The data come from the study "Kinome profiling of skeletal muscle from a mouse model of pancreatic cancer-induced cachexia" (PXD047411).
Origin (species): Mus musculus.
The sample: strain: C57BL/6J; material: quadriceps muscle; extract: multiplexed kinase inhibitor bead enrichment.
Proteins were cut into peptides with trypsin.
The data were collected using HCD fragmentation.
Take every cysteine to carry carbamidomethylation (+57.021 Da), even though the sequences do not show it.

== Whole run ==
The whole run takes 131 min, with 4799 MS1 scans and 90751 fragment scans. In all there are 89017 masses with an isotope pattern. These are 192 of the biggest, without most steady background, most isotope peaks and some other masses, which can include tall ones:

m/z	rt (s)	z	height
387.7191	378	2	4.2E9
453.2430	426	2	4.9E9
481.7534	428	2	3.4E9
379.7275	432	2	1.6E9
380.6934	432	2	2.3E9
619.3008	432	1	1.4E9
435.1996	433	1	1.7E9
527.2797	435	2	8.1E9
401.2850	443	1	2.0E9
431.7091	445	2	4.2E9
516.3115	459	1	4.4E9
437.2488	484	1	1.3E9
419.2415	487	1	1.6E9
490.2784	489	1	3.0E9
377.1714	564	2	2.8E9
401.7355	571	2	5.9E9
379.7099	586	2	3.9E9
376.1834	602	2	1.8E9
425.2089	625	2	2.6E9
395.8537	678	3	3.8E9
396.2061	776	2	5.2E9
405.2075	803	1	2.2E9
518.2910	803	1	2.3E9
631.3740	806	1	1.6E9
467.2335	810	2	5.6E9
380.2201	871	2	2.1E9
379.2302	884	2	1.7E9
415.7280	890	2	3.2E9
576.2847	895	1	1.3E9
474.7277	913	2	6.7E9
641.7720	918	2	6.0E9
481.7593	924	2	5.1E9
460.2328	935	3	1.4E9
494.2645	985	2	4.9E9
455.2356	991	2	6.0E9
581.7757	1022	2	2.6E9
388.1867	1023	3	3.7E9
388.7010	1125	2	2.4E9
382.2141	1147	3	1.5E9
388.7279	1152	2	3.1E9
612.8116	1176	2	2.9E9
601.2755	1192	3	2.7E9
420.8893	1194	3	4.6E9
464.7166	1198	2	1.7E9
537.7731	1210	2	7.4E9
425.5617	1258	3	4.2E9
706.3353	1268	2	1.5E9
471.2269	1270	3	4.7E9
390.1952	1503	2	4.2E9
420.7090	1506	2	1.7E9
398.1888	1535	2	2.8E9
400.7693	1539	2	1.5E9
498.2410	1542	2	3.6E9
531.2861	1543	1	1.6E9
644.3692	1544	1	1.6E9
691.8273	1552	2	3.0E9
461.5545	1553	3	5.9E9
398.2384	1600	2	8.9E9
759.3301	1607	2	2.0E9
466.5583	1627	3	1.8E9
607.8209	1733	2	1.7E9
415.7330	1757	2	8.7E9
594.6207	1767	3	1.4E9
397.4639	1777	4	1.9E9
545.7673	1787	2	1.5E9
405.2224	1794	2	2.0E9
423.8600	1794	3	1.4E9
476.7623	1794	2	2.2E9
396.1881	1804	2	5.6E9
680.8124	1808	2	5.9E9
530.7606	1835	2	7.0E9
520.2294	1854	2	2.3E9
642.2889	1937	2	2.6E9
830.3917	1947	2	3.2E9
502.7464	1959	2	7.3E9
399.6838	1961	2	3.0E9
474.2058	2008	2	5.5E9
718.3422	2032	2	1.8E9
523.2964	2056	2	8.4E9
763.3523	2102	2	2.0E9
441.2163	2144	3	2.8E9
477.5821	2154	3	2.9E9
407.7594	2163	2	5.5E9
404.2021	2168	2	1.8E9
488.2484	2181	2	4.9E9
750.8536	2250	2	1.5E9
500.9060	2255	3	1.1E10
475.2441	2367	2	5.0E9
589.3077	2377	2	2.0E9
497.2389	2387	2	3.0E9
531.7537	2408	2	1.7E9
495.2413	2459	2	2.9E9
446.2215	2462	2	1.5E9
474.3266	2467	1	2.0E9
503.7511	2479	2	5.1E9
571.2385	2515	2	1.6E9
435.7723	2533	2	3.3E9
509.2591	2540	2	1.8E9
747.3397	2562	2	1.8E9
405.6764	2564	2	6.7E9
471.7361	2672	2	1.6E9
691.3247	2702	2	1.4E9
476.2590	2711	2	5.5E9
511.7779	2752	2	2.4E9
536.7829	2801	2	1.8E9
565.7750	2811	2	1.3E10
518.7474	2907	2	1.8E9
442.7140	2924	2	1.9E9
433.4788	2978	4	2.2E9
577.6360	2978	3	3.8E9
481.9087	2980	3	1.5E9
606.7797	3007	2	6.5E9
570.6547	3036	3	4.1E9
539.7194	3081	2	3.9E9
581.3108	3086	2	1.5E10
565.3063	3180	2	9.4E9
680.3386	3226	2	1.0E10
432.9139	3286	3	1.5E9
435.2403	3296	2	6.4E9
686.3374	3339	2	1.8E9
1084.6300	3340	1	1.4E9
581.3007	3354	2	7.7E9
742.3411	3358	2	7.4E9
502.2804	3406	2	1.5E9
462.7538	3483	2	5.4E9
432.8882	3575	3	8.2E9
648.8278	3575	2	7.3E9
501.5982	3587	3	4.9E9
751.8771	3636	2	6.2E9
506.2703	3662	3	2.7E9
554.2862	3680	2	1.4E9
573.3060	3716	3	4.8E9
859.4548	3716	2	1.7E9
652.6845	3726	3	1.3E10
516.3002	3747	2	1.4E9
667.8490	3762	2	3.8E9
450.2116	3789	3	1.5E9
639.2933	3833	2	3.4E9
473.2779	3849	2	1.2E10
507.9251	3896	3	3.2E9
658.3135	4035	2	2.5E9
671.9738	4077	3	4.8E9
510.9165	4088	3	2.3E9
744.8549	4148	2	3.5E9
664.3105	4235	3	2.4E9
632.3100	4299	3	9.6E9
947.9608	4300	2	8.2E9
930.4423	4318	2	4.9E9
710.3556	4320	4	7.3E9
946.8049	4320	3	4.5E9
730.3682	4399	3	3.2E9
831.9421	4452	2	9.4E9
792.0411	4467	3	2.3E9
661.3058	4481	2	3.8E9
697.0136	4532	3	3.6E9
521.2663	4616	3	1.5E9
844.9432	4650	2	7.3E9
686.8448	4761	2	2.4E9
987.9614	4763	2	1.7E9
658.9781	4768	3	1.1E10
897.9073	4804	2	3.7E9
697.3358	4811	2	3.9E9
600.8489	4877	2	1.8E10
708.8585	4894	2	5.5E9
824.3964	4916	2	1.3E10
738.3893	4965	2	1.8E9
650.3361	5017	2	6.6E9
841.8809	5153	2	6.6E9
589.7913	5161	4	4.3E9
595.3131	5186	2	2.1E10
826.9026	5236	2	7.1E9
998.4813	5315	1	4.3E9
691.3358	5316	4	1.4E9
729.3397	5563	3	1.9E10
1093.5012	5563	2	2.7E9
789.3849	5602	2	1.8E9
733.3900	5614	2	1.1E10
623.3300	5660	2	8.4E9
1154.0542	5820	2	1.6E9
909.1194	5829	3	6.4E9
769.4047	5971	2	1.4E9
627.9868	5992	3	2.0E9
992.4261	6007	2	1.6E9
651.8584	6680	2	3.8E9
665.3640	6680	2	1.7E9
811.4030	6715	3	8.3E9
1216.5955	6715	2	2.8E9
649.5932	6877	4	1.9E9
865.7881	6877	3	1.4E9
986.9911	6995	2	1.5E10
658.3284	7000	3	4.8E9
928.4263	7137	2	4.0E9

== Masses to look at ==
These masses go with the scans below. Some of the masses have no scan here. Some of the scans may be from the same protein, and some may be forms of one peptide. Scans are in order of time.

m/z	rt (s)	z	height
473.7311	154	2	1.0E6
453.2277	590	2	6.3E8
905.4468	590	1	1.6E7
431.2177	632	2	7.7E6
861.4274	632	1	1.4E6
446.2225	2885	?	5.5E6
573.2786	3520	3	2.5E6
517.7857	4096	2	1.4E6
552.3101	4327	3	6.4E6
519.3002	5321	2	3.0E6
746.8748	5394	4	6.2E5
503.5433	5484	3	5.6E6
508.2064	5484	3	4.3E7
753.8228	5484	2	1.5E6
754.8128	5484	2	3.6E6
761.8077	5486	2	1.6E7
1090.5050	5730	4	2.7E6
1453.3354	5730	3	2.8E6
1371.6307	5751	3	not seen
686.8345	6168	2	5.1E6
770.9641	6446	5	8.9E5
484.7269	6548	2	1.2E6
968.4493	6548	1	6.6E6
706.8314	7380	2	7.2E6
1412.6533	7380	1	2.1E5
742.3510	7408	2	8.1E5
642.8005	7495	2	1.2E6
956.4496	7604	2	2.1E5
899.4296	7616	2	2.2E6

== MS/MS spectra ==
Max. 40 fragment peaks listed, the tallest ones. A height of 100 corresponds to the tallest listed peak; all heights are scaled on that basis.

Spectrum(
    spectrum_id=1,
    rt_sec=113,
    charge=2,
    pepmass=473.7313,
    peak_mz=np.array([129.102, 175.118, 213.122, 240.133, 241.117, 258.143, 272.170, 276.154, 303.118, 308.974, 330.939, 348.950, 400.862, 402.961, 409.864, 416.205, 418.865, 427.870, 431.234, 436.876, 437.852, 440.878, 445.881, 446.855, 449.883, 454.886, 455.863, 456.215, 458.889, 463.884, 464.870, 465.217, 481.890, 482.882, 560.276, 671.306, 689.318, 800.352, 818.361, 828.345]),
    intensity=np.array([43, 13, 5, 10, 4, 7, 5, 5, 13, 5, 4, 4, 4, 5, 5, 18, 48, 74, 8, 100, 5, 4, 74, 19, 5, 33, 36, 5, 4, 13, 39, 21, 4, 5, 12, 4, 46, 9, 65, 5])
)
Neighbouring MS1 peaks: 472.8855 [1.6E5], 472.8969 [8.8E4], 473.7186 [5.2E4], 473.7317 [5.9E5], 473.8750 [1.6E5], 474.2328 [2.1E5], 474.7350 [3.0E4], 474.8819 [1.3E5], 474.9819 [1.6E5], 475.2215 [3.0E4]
Interpreted peaks:
818.361: y_6
689.318: y_5
465.217: precursor-17^2
175.118: y_1
560.276: y_4
240.133: b_2-18
800.352: y_6-18
258.143: b_2
241.117: b_2-17
671.306: y_5-18
Hits:
1) KEEQEQR, 95%
Protein: eIF-2-alpha kinase GCN2 (Eif2ak4, Q9QZ05)

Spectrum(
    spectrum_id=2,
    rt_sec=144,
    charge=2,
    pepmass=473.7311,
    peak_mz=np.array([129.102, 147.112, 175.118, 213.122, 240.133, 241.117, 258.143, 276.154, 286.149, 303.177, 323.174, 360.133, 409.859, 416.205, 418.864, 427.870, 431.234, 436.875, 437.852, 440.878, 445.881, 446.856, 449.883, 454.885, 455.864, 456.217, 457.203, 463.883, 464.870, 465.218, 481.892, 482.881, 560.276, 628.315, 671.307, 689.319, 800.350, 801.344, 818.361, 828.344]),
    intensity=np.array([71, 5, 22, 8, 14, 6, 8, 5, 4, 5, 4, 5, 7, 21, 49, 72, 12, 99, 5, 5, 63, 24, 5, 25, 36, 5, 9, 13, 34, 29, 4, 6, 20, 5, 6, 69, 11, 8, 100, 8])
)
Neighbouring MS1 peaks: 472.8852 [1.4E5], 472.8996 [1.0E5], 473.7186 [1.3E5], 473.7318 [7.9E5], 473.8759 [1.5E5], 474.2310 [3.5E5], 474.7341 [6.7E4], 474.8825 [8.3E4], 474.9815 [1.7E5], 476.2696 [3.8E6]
The same precursor as scan 1. Shared peaks include scan 1's b_2, y_1, y_4, y_5 and y_6.
Interpreted peaks:
818.361: y_6
689.319: y_5
465.218: precursor-17^2
175.118: y_1
560.276: y_4
240.133: b_2-18
800.350: y_6-18
258.143: b_2
671.307: y_5-18
241.117: b_2-17
303.177: y_2
286.149: y_2-17
Hits:
1) KEEQEQR, 98%
Protein: eIF-2-alpha kinase GCN2 (Eif2ak4, Q9QZ05)

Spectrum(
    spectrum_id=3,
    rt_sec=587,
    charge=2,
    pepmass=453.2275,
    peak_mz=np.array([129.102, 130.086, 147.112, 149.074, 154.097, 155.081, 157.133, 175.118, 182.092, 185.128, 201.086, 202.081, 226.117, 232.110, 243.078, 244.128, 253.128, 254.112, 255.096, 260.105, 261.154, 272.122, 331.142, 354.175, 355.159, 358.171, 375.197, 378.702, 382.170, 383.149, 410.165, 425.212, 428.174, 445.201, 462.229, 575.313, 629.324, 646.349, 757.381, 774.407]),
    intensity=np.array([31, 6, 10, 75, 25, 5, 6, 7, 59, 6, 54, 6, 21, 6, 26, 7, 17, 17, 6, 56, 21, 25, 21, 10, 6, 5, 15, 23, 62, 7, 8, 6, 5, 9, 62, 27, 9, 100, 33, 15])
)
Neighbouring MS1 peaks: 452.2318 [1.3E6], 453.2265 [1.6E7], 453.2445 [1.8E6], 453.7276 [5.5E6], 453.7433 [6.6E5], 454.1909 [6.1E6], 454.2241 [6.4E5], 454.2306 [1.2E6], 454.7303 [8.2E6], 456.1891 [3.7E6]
Interpreted peaks:
646.349: y_6
462.229: y_4
260.105: b_2
757.381: y_7-17
129.102: y_1-18
575.313: y_5
243.078: b_2-17
378.702: y_7-18^2
261.154: y_2
331.142: b_3
375.197: y_3
774.407: y_7
147.112: y_1
445.201: y_4-17
629.324: y_6-17
244.128: y_2-17
130.086: y_1-17
202.081: int SN
232.110: a_2
157.133: int AI-28
185.128: int AI
358.171: y_3-17
Hits:
1) MQAISNNK, 99%
Protein: Myosin light chain 1/3, skeletal muscle isoform (Myl1, P05977)

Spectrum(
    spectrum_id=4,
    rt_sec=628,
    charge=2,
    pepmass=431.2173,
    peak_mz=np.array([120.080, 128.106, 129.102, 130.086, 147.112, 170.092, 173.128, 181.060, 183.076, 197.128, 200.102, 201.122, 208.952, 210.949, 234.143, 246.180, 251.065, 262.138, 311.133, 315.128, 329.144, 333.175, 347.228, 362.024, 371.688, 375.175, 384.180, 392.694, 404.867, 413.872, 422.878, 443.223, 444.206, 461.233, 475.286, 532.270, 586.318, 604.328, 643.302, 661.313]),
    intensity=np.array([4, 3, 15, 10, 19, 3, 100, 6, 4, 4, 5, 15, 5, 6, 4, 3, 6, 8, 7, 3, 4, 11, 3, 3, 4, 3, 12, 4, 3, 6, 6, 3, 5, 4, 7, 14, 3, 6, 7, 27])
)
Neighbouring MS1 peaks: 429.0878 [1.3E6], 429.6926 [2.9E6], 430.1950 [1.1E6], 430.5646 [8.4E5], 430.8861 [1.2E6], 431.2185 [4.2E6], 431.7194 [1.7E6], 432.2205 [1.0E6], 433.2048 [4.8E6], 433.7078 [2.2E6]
Interpreted peaks:
173.128: a_2
661.313: y_6
147.112: y_1
201.122: b_2
129.102: y_1-18
532.270: y_5
333.175: y_3
130.086: y_1-17
262.138: y_2
643.302: y_6-18
311.133: int EAQ-18
200.102: int AQ
444.206: y_4-17
329.144: int EAQ
461.233: y_4
315.128: int QAD
443.223: y_4-18
Hits:
1) SLEAQADK, 99%
Protein: Tropomyosin beta chain (Tpm2, P58774)

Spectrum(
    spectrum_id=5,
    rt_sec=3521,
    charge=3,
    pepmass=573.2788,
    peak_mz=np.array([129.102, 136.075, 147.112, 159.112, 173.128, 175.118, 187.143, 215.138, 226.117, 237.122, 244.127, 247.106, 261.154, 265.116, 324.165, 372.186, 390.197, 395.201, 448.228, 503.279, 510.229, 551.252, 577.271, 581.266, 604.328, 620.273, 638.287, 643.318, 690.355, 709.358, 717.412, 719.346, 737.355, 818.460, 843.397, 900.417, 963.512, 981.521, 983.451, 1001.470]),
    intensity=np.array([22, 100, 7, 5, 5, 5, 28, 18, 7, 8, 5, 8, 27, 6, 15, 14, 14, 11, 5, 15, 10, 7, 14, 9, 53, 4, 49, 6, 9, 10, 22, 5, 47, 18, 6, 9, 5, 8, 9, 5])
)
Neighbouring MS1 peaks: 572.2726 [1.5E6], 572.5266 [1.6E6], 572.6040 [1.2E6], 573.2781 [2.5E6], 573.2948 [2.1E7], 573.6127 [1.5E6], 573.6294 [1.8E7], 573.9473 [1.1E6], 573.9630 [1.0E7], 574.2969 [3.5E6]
Interpreted peaks:
900.417: b_8
843.397: b_7
643.318: b_5
175.118: y_1
Hits:
1) NERKDAEGWETVQR, 75%
Protein: S phase cyclin A-associated protein in the ER (Scaper, F8VQ70), if the peptide is right
Likely also present: SVHADAGVYTITLENK, charge 3, m/z 573.29; its peaks: y_1 147.112, y_2 261.154, b_3 324.165, y_3 390.197, b_4 395.201, y_4 503.279, b_5 510.229, b_6 581.266, y_5 604.328, b_7 638.287, y_6 717.412, b_8 737.355, y_7 818.460, y_8 981.521, b_10 1001.470

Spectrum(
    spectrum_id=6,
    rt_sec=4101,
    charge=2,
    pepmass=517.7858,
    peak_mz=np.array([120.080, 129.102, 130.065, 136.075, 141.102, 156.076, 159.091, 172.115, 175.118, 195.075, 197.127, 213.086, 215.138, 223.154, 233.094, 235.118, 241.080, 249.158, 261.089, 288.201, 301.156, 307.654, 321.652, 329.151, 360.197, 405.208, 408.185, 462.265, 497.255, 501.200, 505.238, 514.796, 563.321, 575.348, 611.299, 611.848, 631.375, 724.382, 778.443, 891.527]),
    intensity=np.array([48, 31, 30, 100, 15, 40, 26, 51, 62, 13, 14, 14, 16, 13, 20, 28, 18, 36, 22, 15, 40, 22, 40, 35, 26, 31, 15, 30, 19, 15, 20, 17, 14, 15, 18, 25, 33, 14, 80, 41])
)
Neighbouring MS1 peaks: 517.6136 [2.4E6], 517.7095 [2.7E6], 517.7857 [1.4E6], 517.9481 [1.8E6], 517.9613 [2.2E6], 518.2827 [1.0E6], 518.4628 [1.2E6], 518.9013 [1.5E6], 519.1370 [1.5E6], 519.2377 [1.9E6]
Interpreted peaks: none
Hits: unidentified

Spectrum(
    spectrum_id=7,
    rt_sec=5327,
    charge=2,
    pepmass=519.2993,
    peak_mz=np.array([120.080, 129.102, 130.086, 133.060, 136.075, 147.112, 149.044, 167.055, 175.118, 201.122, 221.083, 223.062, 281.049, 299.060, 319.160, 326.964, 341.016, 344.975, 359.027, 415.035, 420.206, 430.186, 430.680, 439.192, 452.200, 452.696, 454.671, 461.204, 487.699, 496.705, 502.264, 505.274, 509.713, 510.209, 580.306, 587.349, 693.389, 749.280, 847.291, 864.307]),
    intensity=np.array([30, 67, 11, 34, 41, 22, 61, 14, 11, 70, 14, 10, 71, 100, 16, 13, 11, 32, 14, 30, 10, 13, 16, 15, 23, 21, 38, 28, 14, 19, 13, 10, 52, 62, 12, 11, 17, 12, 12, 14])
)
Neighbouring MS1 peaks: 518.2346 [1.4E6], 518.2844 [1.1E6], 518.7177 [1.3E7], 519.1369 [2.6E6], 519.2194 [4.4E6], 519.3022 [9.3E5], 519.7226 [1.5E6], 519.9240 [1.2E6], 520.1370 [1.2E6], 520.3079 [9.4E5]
Interpreted peaks:
201.122: a_2
133.060: y_1
693.389: b_6
580.306: b_5
Hits:
1) DLHTLILVN, 40%
Protein: Decorin (Dcn, P28654), if the peptide is right

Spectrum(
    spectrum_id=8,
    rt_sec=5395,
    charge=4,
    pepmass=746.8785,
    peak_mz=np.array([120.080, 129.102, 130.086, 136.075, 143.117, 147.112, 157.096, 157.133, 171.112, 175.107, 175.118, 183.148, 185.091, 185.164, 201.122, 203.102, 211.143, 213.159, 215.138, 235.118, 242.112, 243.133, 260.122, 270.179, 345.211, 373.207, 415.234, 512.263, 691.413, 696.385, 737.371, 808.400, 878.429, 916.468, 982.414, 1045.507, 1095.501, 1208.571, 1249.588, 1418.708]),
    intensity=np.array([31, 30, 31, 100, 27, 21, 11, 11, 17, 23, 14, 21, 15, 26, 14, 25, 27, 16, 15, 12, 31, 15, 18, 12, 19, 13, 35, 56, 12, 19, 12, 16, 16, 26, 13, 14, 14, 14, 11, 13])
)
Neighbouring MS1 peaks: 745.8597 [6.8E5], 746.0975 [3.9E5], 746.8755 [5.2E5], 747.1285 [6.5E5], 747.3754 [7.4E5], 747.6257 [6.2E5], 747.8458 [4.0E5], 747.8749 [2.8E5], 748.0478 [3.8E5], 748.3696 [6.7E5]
Interpreted peaks: none
Hits: no confident match

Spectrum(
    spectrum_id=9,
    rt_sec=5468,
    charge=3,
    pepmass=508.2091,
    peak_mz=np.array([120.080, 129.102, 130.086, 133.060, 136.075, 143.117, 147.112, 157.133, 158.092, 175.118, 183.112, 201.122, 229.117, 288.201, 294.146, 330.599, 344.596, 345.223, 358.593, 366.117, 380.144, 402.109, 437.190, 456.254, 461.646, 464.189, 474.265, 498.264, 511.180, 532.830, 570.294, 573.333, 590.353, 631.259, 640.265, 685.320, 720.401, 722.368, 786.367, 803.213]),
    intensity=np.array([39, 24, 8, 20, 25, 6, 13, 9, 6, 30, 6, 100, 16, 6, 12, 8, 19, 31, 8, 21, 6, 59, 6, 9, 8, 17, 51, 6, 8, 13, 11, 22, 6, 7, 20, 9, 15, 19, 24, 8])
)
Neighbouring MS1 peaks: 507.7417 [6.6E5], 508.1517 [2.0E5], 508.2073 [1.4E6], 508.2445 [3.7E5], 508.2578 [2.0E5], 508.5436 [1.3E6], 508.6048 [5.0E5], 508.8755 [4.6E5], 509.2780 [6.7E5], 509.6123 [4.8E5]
Interpreted peaks:
474.265: y_4
120.080: F immonium
345.223: y_3
175.118: y_1
136.075: Y immonium
573.333: y_5
640.265: y_11^2
720.401: y_6
456.254: y_4-18
803.213: b_7
631.259: y_11-18^2
158.092: y_1-17
288.201: y_2
Hits:
1) DQGGYEDFVEGLR plus a potassium ion in place of a proton (+37.956 Da), site not determined, 90%
Protein: Myosin light chain 1/3, skeletal muscle isoform (Myl1, P05977)

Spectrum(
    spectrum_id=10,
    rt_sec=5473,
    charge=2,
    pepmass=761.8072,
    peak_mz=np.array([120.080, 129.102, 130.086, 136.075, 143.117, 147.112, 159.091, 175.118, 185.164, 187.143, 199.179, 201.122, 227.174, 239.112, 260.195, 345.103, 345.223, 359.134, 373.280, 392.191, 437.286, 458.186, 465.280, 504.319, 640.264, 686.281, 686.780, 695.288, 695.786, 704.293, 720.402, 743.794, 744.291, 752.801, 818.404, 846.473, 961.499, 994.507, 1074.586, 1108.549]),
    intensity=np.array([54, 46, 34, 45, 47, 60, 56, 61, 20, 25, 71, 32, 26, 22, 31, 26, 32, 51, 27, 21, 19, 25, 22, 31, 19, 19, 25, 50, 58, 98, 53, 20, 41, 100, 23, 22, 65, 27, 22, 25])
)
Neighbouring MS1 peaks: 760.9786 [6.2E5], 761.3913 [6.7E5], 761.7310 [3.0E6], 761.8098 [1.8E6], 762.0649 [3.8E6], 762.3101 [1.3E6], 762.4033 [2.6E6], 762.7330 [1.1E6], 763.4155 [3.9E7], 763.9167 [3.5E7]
Interpreted peaks:
752.801: precursor-18^2
704.293: y_12^2
175.118: y_1
695.786: y_12-17^2
120.080: F immonium
720.402: y_6
695.288: y_12-18^2
136.075: Y immonium
345.223: y_3
818.404: y_7-17
640.264: y_11^2
Hits:
1) DQGGYEDFVEGLR, carrying a calcium ion in place of two protons (+37.947 Da) at an undetermined site, 40%
Protein: Myosin light chain 1/3, skeletal muscle isoform (Myl1, P05977), if the peptide is right

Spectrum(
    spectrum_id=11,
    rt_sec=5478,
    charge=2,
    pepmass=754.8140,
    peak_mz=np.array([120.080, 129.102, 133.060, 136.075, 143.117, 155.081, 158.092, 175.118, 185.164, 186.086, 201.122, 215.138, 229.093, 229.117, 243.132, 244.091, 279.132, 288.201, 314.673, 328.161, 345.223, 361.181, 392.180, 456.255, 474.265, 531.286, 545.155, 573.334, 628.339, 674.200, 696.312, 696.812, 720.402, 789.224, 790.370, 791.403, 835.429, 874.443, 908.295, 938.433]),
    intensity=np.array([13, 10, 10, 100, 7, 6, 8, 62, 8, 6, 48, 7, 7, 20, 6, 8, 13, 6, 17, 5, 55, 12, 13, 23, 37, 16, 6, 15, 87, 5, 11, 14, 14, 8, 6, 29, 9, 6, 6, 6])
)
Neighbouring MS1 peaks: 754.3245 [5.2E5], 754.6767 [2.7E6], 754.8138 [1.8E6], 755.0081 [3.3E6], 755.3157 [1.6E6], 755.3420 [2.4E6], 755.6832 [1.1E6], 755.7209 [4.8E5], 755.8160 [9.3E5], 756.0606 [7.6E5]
Compared with scan 9, the neutral mass is about 13.99 Da lighter. Shared peaks include that scan's y_1, y_2, y_3, y_4, y_5 and y_6. Moved by the same mass: scan 9's b_7 to 789.224.
Interpreted peaks:
136.075: Y immonium
175.118: y_1
345.223: y_3
201.122: int VE-28
474.265: y_4
456.255: y_4-18
229.117: int VE
573.334: y_5
720.402: y_6
120.080: F immonium
835.429: y_7
789.224: b_7
158.092: y_1-17
244.091: b_2
288.201: y_2
186.086: int QG
674.200: b_6
Hits:
1) DQGGYEDFVEGLR and an aluminium ion in place of three protons (+23.958 Da), position not fixed by the fragments, 90%
Protein: Myosin light chain 1/3, skeletal muscle isoform (Myl1, P05977)

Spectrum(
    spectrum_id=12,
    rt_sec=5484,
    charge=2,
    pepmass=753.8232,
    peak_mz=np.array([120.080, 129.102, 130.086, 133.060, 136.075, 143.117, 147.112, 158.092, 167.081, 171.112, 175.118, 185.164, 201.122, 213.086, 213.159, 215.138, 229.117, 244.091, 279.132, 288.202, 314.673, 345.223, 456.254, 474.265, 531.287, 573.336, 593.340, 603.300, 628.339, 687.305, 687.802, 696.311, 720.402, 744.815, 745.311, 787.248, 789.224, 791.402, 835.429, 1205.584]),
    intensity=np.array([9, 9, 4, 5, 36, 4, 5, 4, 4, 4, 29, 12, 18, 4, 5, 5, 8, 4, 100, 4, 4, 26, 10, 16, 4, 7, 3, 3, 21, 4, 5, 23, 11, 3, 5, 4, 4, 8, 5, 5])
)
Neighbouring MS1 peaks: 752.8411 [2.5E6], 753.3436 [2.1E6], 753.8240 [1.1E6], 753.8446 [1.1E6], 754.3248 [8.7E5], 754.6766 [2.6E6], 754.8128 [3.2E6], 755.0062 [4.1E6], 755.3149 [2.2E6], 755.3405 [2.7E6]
Relative to scan 11, this peptide measures about 1.98 Da lighter. Shared peaks include that scan's b_2, y_1, y_2, y_3, y_4, y_5, y_6 and y_7. Shifted by that mass: that scan's b_7 to 787.248.
Interpreted peaks:
136.075: Y immonium
175.118: y_1
345.223: y_3
696.311: y_12^2
201.122: int VE-28
474.265: y_4
720.402: y_6
456.254: y_4-18
120.080: F immonium
229.117: int VE
573.336: y_5
835.429: y_7
687.802: y_12-17^2
745.311: precursor-17^2
244.091: b_2
143.117: int GL-28
787.248: b_7
288.202: y_2
158.092: y_1-17
687.305: y_12-18^2
171.112: int GL
744.815: precursor-18^2
Hits:
1) DQGGYEDFVEGLR and a sodium ion in place of a proton (+21.982 Da), position not fixed by the fragments, 90%
Protein: Myosin light chain 1/3, skeletal muscle isoform (Myl1, P05977)

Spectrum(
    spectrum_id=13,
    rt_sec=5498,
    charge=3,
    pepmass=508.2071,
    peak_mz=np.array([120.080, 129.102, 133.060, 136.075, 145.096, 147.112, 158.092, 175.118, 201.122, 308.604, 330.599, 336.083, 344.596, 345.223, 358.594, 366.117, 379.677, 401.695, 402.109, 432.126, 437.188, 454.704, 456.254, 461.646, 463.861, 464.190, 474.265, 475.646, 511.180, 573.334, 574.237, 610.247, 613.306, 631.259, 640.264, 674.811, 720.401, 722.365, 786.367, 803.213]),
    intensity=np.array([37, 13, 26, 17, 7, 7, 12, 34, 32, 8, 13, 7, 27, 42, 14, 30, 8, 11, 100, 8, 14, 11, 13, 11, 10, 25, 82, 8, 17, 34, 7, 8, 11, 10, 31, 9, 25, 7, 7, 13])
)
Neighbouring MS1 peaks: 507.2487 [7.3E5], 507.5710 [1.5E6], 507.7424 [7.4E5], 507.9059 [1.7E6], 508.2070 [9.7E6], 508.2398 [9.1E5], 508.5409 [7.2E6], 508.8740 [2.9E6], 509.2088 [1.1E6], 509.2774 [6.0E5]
Same precursor as scan 9. A modification may sit on another residue here, which would move the fragments between the two sites. Shared peaks include that scan's b_7, y_1, y_3, y_4, y_5, y_6 and y_11^2.
Interpreted peaks:
474.265: y_4
345.223: y_3
120.080: F immonium
175.118: y_1
573.334: y_5
640.264: y_11^2
720.401: y_6
136.075: Y immonium
803.213: b_7
456.254: y_4-18
158.092: y_1-17
631.259: y_11-18^2
574.237: y_9-18^2
Hits:
1) DQGGYEDFVEGLR with a calcium ion in place of two protons (+37.947 Da); the site is not settled, 90%
Protein: Myosin light chain 1/3, skeletal muscle isoform (Myl1, P05977)

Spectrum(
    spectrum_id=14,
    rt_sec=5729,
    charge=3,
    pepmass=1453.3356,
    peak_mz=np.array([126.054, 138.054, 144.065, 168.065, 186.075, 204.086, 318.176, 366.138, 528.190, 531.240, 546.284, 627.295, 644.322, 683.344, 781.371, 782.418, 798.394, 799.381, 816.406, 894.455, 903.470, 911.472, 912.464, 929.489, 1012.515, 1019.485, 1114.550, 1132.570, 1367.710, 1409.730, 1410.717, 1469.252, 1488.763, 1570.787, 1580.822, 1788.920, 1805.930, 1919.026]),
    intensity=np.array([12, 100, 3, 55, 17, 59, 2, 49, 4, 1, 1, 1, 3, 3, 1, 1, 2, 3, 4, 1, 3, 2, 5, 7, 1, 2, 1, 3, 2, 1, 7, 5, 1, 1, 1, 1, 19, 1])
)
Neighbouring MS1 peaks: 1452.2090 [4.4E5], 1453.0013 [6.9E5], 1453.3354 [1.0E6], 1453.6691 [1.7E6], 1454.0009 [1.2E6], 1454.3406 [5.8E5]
Interpreted peaks:
138.054: HexNAc fragment oxonium
204.086: HexNAc oxonium
168.065: HexNAc-2H2O oxonium
366.138: HexHexNAc oxonium
1805.930: y_17
186.075: HexNAc-H2O oxonium
1410.717: y_13
929.489: b_9
1469.252: Y1^2
912.464: b_9-17
816.406: b_8
528.190: Hex2HexNAc oxonium
799.381: b_8-17
144.065: HexNAc fragment oxonium
903.470: y_17^2
683.344: y_6
644.322: b_6
1367.710: Y0^2
798.394: b_8-18
318.176: y_3
1919.026: y_18
1788.920: y_17-17
627.295: b_6-17
1570.787: Y2^2
1580.822: y_15
546.284: y_5
782.418: y_7
531.240: b_5
Hits:
1) ISDTN(+1622.58)ITAIPQGLPTSLTEVHLDGNK via the M+1 peak, 90%
Protein: Decorin (Dcn, P28654)

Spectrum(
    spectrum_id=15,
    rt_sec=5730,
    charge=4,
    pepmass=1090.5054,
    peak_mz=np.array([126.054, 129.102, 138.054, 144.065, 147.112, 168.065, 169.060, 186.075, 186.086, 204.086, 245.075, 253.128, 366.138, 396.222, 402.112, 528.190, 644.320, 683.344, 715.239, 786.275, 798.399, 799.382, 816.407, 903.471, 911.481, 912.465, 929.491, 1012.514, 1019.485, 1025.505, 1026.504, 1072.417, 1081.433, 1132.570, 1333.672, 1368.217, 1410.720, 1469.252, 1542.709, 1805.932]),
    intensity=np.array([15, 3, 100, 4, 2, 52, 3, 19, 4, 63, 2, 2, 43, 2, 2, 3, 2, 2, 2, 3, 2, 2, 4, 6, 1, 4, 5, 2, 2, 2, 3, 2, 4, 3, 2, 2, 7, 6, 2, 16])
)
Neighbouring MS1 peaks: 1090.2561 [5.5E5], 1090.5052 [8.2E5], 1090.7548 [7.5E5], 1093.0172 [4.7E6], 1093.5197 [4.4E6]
Interpreted peaks: none
Hits: not identified

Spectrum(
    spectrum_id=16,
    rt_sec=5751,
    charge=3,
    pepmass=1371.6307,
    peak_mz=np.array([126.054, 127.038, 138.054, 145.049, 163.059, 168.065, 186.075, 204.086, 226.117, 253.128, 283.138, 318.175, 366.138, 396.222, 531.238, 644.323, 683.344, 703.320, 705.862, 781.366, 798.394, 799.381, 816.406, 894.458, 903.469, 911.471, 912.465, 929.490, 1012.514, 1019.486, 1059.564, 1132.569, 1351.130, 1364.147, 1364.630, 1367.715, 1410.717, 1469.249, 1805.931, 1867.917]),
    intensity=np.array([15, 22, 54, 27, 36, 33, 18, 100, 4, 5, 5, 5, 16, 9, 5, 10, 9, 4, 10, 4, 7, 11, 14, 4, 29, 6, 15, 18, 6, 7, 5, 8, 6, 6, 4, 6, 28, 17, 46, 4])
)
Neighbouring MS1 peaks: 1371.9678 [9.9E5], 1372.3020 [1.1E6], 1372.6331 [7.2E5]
Interpreted peaks:
204.086: HexNAc oxonium
138.054: HexNAc fragment oxonium
1805.931: y_17
168.065: HexNAc-2H2O oxonium
903.469: y_17^2
1410.717: y_13
929.490: b_9
186.075: HexNAc-H2O oxonium
1469.249: Y1^2
366.138: HexHexNAc oxonium
912.465: b_9-17
816.406: b_8
799.381: b_8-17
705.862: y_13^2
644.323: b_6
683.344: y_6
396.222: int IPQG
798.394: b_8-18
1367.715: Y0^2
318.175: y_3
283.138: int PQG
531.238: b_5
894.458: y_17-18^2
226.117: int PQ
Hits:
1) ISDTN(+1378.48)ITAIPQGLPTSLTEVHLDGNK, 90%
Protein: Decorin (Dcn, P28654)

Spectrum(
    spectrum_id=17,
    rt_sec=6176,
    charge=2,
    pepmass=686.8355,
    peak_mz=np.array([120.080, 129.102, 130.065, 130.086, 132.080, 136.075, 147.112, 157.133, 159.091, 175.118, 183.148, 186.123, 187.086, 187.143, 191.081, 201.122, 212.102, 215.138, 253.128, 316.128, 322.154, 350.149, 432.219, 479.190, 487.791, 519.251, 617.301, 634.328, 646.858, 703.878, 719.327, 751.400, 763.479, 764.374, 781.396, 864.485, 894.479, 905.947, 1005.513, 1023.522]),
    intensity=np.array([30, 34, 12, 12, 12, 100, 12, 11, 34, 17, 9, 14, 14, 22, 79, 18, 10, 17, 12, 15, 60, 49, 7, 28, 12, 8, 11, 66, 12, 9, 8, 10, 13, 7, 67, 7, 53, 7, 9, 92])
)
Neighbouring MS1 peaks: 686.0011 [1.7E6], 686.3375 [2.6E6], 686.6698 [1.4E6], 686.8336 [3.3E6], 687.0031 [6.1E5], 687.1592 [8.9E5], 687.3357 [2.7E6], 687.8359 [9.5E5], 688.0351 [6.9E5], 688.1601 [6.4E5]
Interpreted peaks:
136.075: Y immonium
1023.522: y_8
781.396: y_6
634.328: y_5
322.154: a_2
894.479: y_7
350.149: b_2
159.091: W immonium
120.080: F immonium
479.190: b_3
175.118: y_1
316.128: int WE
617.301: y_5-17
212.102: int PN
1005.513: y_8-18
764.374: y_6-17
Hits:
1) YWEIFPNTFR, 99%
Protein: Decorin (Dcn, P28654)

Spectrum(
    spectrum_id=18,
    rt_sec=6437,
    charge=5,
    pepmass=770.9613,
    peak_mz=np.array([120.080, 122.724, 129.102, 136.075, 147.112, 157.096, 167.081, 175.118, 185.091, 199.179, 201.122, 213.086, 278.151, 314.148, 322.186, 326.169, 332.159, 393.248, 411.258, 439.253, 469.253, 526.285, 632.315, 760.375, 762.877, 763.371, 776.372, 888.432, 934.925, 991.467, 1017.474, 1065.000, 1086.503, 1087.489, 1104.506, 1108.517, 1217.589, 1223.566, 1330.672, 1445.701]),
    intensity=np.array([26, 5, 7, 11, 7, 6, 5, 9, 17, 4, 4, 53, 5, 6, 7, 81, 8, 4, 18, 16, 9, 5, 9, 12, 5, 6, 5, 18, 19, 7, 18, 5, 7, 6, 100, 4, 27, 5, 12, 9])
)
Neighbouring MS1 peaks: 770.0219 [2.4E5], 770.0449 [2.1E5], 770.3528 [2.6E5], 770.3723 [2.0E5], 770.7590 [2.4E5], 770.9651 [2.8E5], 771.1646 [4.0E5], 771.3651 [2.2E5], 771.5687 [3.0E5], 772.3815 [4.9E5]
Interpreted peaks: none
Hits: no reliable match

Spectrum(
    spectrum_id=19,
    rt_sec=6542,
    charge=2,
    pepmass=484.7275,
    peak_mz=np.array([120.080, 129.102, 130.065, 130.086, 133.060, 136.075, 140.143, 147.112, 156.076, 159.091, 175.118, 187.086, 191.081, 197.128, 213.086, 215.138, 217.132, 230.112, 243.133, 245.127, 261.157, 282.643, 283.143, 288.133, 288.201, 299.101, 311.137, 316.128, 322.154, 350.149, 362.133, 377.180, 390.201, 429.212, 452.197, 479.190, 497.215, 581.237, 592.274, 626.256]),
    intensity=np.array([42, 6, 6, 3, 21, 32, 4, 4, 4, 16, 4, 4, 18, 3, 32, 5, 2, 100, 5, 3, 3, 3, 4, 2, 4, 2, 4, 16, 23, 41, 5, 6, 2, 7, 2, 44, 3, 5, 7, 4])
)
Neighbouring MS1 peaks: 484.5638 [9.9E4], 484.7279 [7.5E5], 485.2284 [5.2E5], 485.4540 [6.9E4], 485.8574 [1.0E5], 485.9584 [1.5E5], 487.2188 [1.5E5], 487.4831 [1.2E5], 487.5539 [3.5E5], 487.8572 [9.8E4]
Relative to scan 17, this peptide measures about 404.22 Da lighter. Recurring here: that scan's b_2 and b_3. Shifted by that mass: scan 17's y_5 to 230.112 (y_2 here), y_6 to 377.180 (y_3 here).
Interpreted peaks:
230.112: y_2
479.190: b_3
120.080: F immonium
350.149: b_2
136.075: Y immonium
213.086: y_2-17
322.154: a_2
133.060: y_1
316.128: int WE
159.091: W immonium
429.212: int WEI
592.274: b_4
377.180: y_3
243.133: int EI
215.138: int EI-28
245.127: int FP
261.157: int IF
217.132: int FP-28
390.201: int EIF
288.133: int WE-28
Hits:
1) YWEIFPN, 95%
Protein: Decorin (Dcn, P28654)

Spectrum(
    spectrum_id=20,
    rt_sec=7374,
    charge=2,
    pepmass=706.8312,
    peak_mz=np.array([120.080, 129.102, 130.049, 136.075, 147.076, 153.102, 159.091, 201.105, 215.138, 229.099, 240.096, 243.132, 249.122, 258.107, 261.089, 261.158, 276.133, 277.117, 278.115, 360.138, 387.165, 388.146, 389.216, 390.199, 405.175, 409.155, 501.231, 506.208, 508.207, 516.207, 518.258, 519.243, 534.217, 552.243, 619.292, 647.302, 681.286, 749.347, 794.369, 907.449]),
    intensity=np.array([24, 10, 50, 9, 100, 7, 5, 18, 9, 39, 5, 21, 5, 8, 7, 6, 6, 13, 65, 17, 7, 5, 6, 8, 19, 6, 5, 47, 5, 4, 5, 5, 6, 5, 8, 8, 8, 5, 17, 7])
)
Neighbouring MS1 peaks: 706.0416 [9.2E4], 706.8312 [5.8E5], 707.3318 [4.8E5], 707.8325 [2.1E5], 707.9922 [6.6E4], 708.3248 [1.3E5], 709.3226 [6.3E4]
Interpreted peaks:
147.076: y_1
278.115: y_2
130.049: y_1-17
506.208: y_4
229.099: int PM
120.080: F immonium
243.132: b_2
405.175: int FEQ
201.105: int PM-28
794.369: b_6
360.138: int PMM
277.117: int EF
215.138: a_2
258.107: int EQ
619.292: y_5
647.302: b_5
390.199: b_3
387.165: int FEQ-18
261.089: y_2-17
907.449: b_7
389.216: int QFL
276.133: int QF
409.155: y_3
534.217: int EFEQ
261.158: int FL
552.243: int FEQF
501.231: b_4-18
519.243: b_4
240.096: int EQ-18
249.122: int EF-28
518.258: int EQFL
Hits:
1) IEFEQFLPMMQ, 99%
Protein: Myosin light chain 1/3, skeletal muscle isoform (Myl1, P05977)

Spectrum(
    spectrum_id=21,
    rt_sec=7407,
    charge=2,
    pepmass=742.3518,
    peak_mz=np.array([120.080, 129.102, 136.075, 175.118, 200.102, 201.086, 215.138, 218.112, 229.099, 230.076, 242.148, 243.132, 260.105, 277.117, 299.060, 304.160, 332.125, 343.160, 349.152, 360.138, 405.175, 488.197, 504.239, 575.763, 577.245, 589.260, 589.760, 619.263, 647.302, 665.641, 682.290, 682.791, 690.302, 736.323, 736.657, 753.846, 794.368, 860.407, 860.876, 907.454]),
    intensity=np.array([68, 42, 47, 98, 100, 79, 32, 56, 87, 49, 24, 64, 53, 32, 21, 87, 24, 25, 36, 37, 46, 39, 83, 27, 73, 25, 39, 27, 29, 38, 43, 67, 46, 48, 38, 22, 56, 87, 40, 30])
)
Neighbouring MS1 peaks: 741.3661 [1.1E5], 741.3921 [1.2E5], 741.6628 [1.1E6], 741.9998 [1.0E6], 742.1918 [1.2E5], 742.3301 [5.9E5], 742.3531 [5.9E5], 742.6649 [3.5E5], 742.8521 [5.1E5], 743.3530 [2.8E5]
Against scan 20, the neutral mass is about 71.04 Da heavier. Recurring here: that scan's b_2, b_5, b_6 and b_7. Shifted by that mass: scan 20's y_1 to 218.112 (y_2 here), y_2 to 349.152 (y_3 here), y_4 to 577.245 (y_5 here).
Interpreted peaks:
200.102: y_2-18
201.086: y_2-17
577.245: y_5
120.080: F immonium
243.132: b_2
218.112: y_2
794.368: b_6
405.175: int FEQ
488.197: int PMMQ
360.138: int PMM
349.152: y_3
215.138: a_2
907.454: b_7
647.302: b_5
332.125: y_3-17
Hits:
1) IEFEQFLPMMQA, 99%
Protein: Myosin light chain 1/3, skeletal muscle isoform (Myl1, P05977)

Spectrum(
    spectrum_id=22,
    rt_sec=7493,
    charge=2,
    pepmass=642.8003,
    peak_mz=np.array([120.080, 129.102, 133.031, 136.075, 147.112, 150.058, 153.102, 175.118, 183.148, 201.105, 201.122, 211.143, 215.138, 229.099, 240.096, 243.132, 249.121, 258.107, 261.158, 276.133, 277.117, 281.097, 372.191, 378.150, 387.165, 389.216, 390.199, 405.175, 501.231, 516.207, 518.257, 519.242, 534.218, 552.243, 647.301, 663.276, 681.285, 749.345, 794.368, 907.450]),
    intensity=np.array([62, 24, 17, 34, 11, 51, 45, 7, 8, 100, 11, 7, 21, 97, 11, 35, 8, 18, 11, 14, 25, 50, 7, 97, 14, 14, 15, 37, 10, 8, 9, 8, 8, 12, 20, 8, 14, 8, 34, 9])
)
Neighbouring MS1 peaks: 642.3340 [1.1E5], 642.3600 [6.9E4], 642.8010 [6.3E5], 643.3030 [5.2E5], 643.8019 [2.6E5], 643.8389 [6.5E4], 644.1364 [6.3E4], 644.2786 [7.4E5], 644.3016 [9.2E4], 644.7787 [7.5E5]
Against scan 20, the neutral mass is about 128.06 Da lighter. Shared peaks include that scan's b_2, b_3, b_4, b_5, b_6 and b_7. Moved by the same mass: scan 20's y_2 to 150.058 (y_1 here), y_3 to 281.097 (y_2 here), y_4 to 378.150 (y_3 here).
Interpreted peaks:
201.105: int PM-28
229.099: int PM
378.150: y_3
120.080: F immonium
150.058: y_1
281.097: y_2
405.175: int FEQ
243.132: b_2
794.368: b_6
277.117: int EF
215.138: a_2
647.301: b_5
258.107: int EQ
390.199: b_3
389.216: int QFL
387.165: int FEQ-18
276.133: int QF
552.243: int FEQF
240.096: int EQ-18
261.158: int FL
501.231: b_4-18
518.257: int EQFL
907.450: b_7
534.218: int EFEQ
519.242: b_4
249.121: int EF-28
183.148: int LP-28
372.191: b_3-18
211.143: int LP
Hits:
1) IEFEQFLPMM, 99%
Protein: Myosin light chain 1/3, skeletal muscle isoform (Myl1, P05977)

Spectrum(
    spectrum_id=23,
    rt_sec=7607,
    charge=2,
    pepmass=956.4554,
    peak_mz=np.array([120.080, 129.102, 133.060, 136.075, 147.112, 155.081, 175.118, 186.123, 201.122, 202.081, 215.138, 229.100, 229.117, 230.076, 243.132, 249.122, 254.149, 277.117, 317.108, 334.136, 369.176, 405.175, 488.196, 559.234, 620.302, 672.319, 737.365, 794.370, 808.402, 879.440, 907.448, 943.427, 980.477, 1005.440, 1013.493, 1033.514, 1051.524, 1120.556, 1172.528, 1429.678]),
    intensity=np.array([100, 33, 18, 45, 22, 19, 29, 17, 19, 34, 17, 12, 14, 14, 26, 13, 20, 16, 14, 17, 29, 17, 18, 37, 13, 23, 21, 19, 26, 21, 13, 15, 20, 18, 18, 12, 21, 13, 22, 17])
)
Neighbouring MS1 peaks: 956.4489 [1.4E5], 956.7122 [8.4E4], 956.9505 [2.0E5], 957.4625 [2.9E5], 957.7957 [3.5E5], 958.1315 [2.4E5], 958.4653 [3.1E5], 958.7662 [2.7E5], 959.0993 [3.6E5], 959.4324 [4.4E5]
Against scan 21, the neutral mass is about 428.21 Da heavier. Recurring here: that scan's b_2, b_6 and b_7. Moved by the same mass: scan 21's y_5 to 1005.440 (y_9 here).
Interpreted peaks:
120.080: F immonium
559.234: int PMMQA
243.132: b_2
672.319: int PMMQAI
794.370: b_6
488.196: int PMMQ
133.060: y_1
1005.440: y_9
334.136: y_3
405.175: int FEQ
215.138: a_2
230.076: y_2-17
317.108: y_3-17
907.448: b_7
Hits:
1) IEFEQFLPMMQAISNN, 70%
Protein: Myosin light chain 1/3, skeletal muscle isoform (Myl1, P05977), if the peptide is right

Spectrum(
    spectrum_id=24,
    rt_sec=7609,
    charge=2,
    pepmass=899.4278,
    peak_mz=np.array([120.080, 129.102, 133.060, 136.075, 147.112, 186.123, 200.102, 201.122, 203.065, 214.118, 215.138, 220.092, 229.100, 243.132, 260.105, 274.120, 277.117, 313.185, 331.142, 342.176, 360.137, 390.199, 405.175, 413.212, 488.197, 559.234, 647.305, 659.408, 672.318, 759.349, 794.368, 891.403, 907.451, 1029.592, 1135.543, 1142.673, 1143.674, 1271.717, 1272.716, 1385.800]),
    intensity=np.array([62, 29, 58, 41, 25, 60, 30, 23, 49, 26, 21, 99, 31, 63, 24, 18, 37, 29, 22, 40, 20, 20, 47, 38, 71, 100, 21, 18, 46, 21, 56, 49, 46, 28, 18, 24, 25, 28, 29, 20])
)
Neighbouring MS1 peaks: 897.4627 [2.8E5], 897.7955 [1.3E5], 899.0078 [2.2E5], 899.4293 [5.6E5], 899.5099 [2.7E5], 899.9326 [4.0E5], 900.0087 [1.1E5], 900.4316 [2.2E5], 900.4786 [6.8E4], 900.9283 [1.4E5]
Compared with scan 21, this peptide measures about 314.15 Da heavier. The peaks in common include scan 21's b_2, b_5, b_6 and b_7. Moved by the same mass: scan 21's y_5 to 891.403 (y_8 here).
Interpreted peaks:
559.234: int PMMQA
220.092: y_2
488.197: int PMMQ
243.132: b_2
120.080: F immonium
133.060: y_1
794.368: b_6
891.403: y_8
203.065: y_2-17
405.175: int FEQ
907.451: b_7
672.318: int PMMQAI
313.185: int QAI
331.142: int MQA
215.138: a_2
647.305: b_5
360.137: int PMM
390.199: b_3
1135.543: b_9
Hits:
1) IEFEQFLPMMQAISN, 99%
Protein: Myosin light chain 1/3, skeletal muscle isoform (Myl1, P05977)

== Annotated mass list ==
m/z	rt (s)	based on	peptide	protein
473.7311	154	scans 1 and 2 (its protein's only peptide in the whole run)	KEEQEQR	Eif2ak4 (rests on one peptide)
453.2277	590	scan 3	MQAISNNK	Myl1
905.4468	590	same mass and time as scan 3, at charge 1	MQAISNNK	Myl1
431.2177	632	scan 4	SLEAQADK	Tpm2
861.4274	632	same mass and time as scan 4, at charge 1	SLEAQADK	Tpm2
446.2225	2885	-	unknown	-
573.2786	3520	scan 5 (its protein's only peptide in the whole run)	NERKDAEGWETVQR (uncertain)	Scaper, if the peptide is right (rests on one peptide)
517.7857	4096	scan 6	unknown	-
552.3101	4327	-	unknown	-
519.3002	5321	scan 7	DLHTLILVN (only a guess)	Dcn, if the peptide is right
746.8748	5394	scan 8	unknown	-
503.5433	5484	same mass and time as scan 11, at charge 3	DQGGYEDFVEGLR with an aluminium ion in place of three protons (+23.958 Da) (unlocalised)	Myl1
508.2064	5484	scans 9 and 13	DQGGYEDFVEGLR plus a potassium ion in place of a proton (+37.956 Da), site not determined	Myl1
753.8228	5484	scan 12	DQGGYEDFVEGLR + a sodium ion in place of a proton (+21.982 Da) (site open)	Myl1
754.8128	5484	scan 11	DQGGYEDFVEGLR, carrying an aluminium ion in place of three protons (+23.958 Da) at an undetermined site	Myl1
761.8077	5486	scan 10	DQGGYEDFVEGLR plus a calcium ion in place of two protons (+37.947 Da), site not determined (only a guess)	Myl1, if the peptide is right
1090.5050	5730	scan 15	unknown	-
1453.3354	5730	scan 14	ISDTN(+1622.58)ITAIPQGLPTSLTEVHLDGNK via the M+1 peak	Dcn
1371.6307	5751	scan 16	ISDTN(+1378.48)ITAIPQGLPTSLTEVHLDGNK	Dcn
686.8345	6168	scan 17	YWEIFPNTFR	Dcn
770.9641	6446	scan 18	unknown	-
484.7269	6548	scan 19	YWEIFPN	Dcn
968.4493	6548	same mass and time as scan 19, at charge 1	YWEIFPN	Dcn
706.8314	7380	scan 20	IEFEQFLPMMQ	Myl1
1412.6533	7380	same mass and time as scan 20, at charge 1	IEFEQFLPMMQ	Myl1
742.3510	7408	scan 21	IEFEQFLPMMQA	Myl1
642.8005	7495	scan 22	IEFEQFLPMM	Myl1
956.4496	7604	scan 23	IEFEQFLPMMQAISNN (uncertain)	Myl1, if the peptide is right
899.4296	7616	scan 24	IEFEQFLPMMQAISN	Myl1

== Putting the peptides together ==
- Scans 3, 9, 11, 12, 13, 20, 21, 22 and 24: 6 peptides of Myosin light chain 1/3, skeletal muscle isoform (Myl1, P05977). These scans cover residues 102-131 of its 188 residues. Scans 10 and 23 may belong here too.
- Scans 14, 16, 17 and 19: 3 peptides of Decorin (Dcn, P28654). These scans cover residues 202-227 and 331-340 of its 354 residues. Scan 7 may belong here too.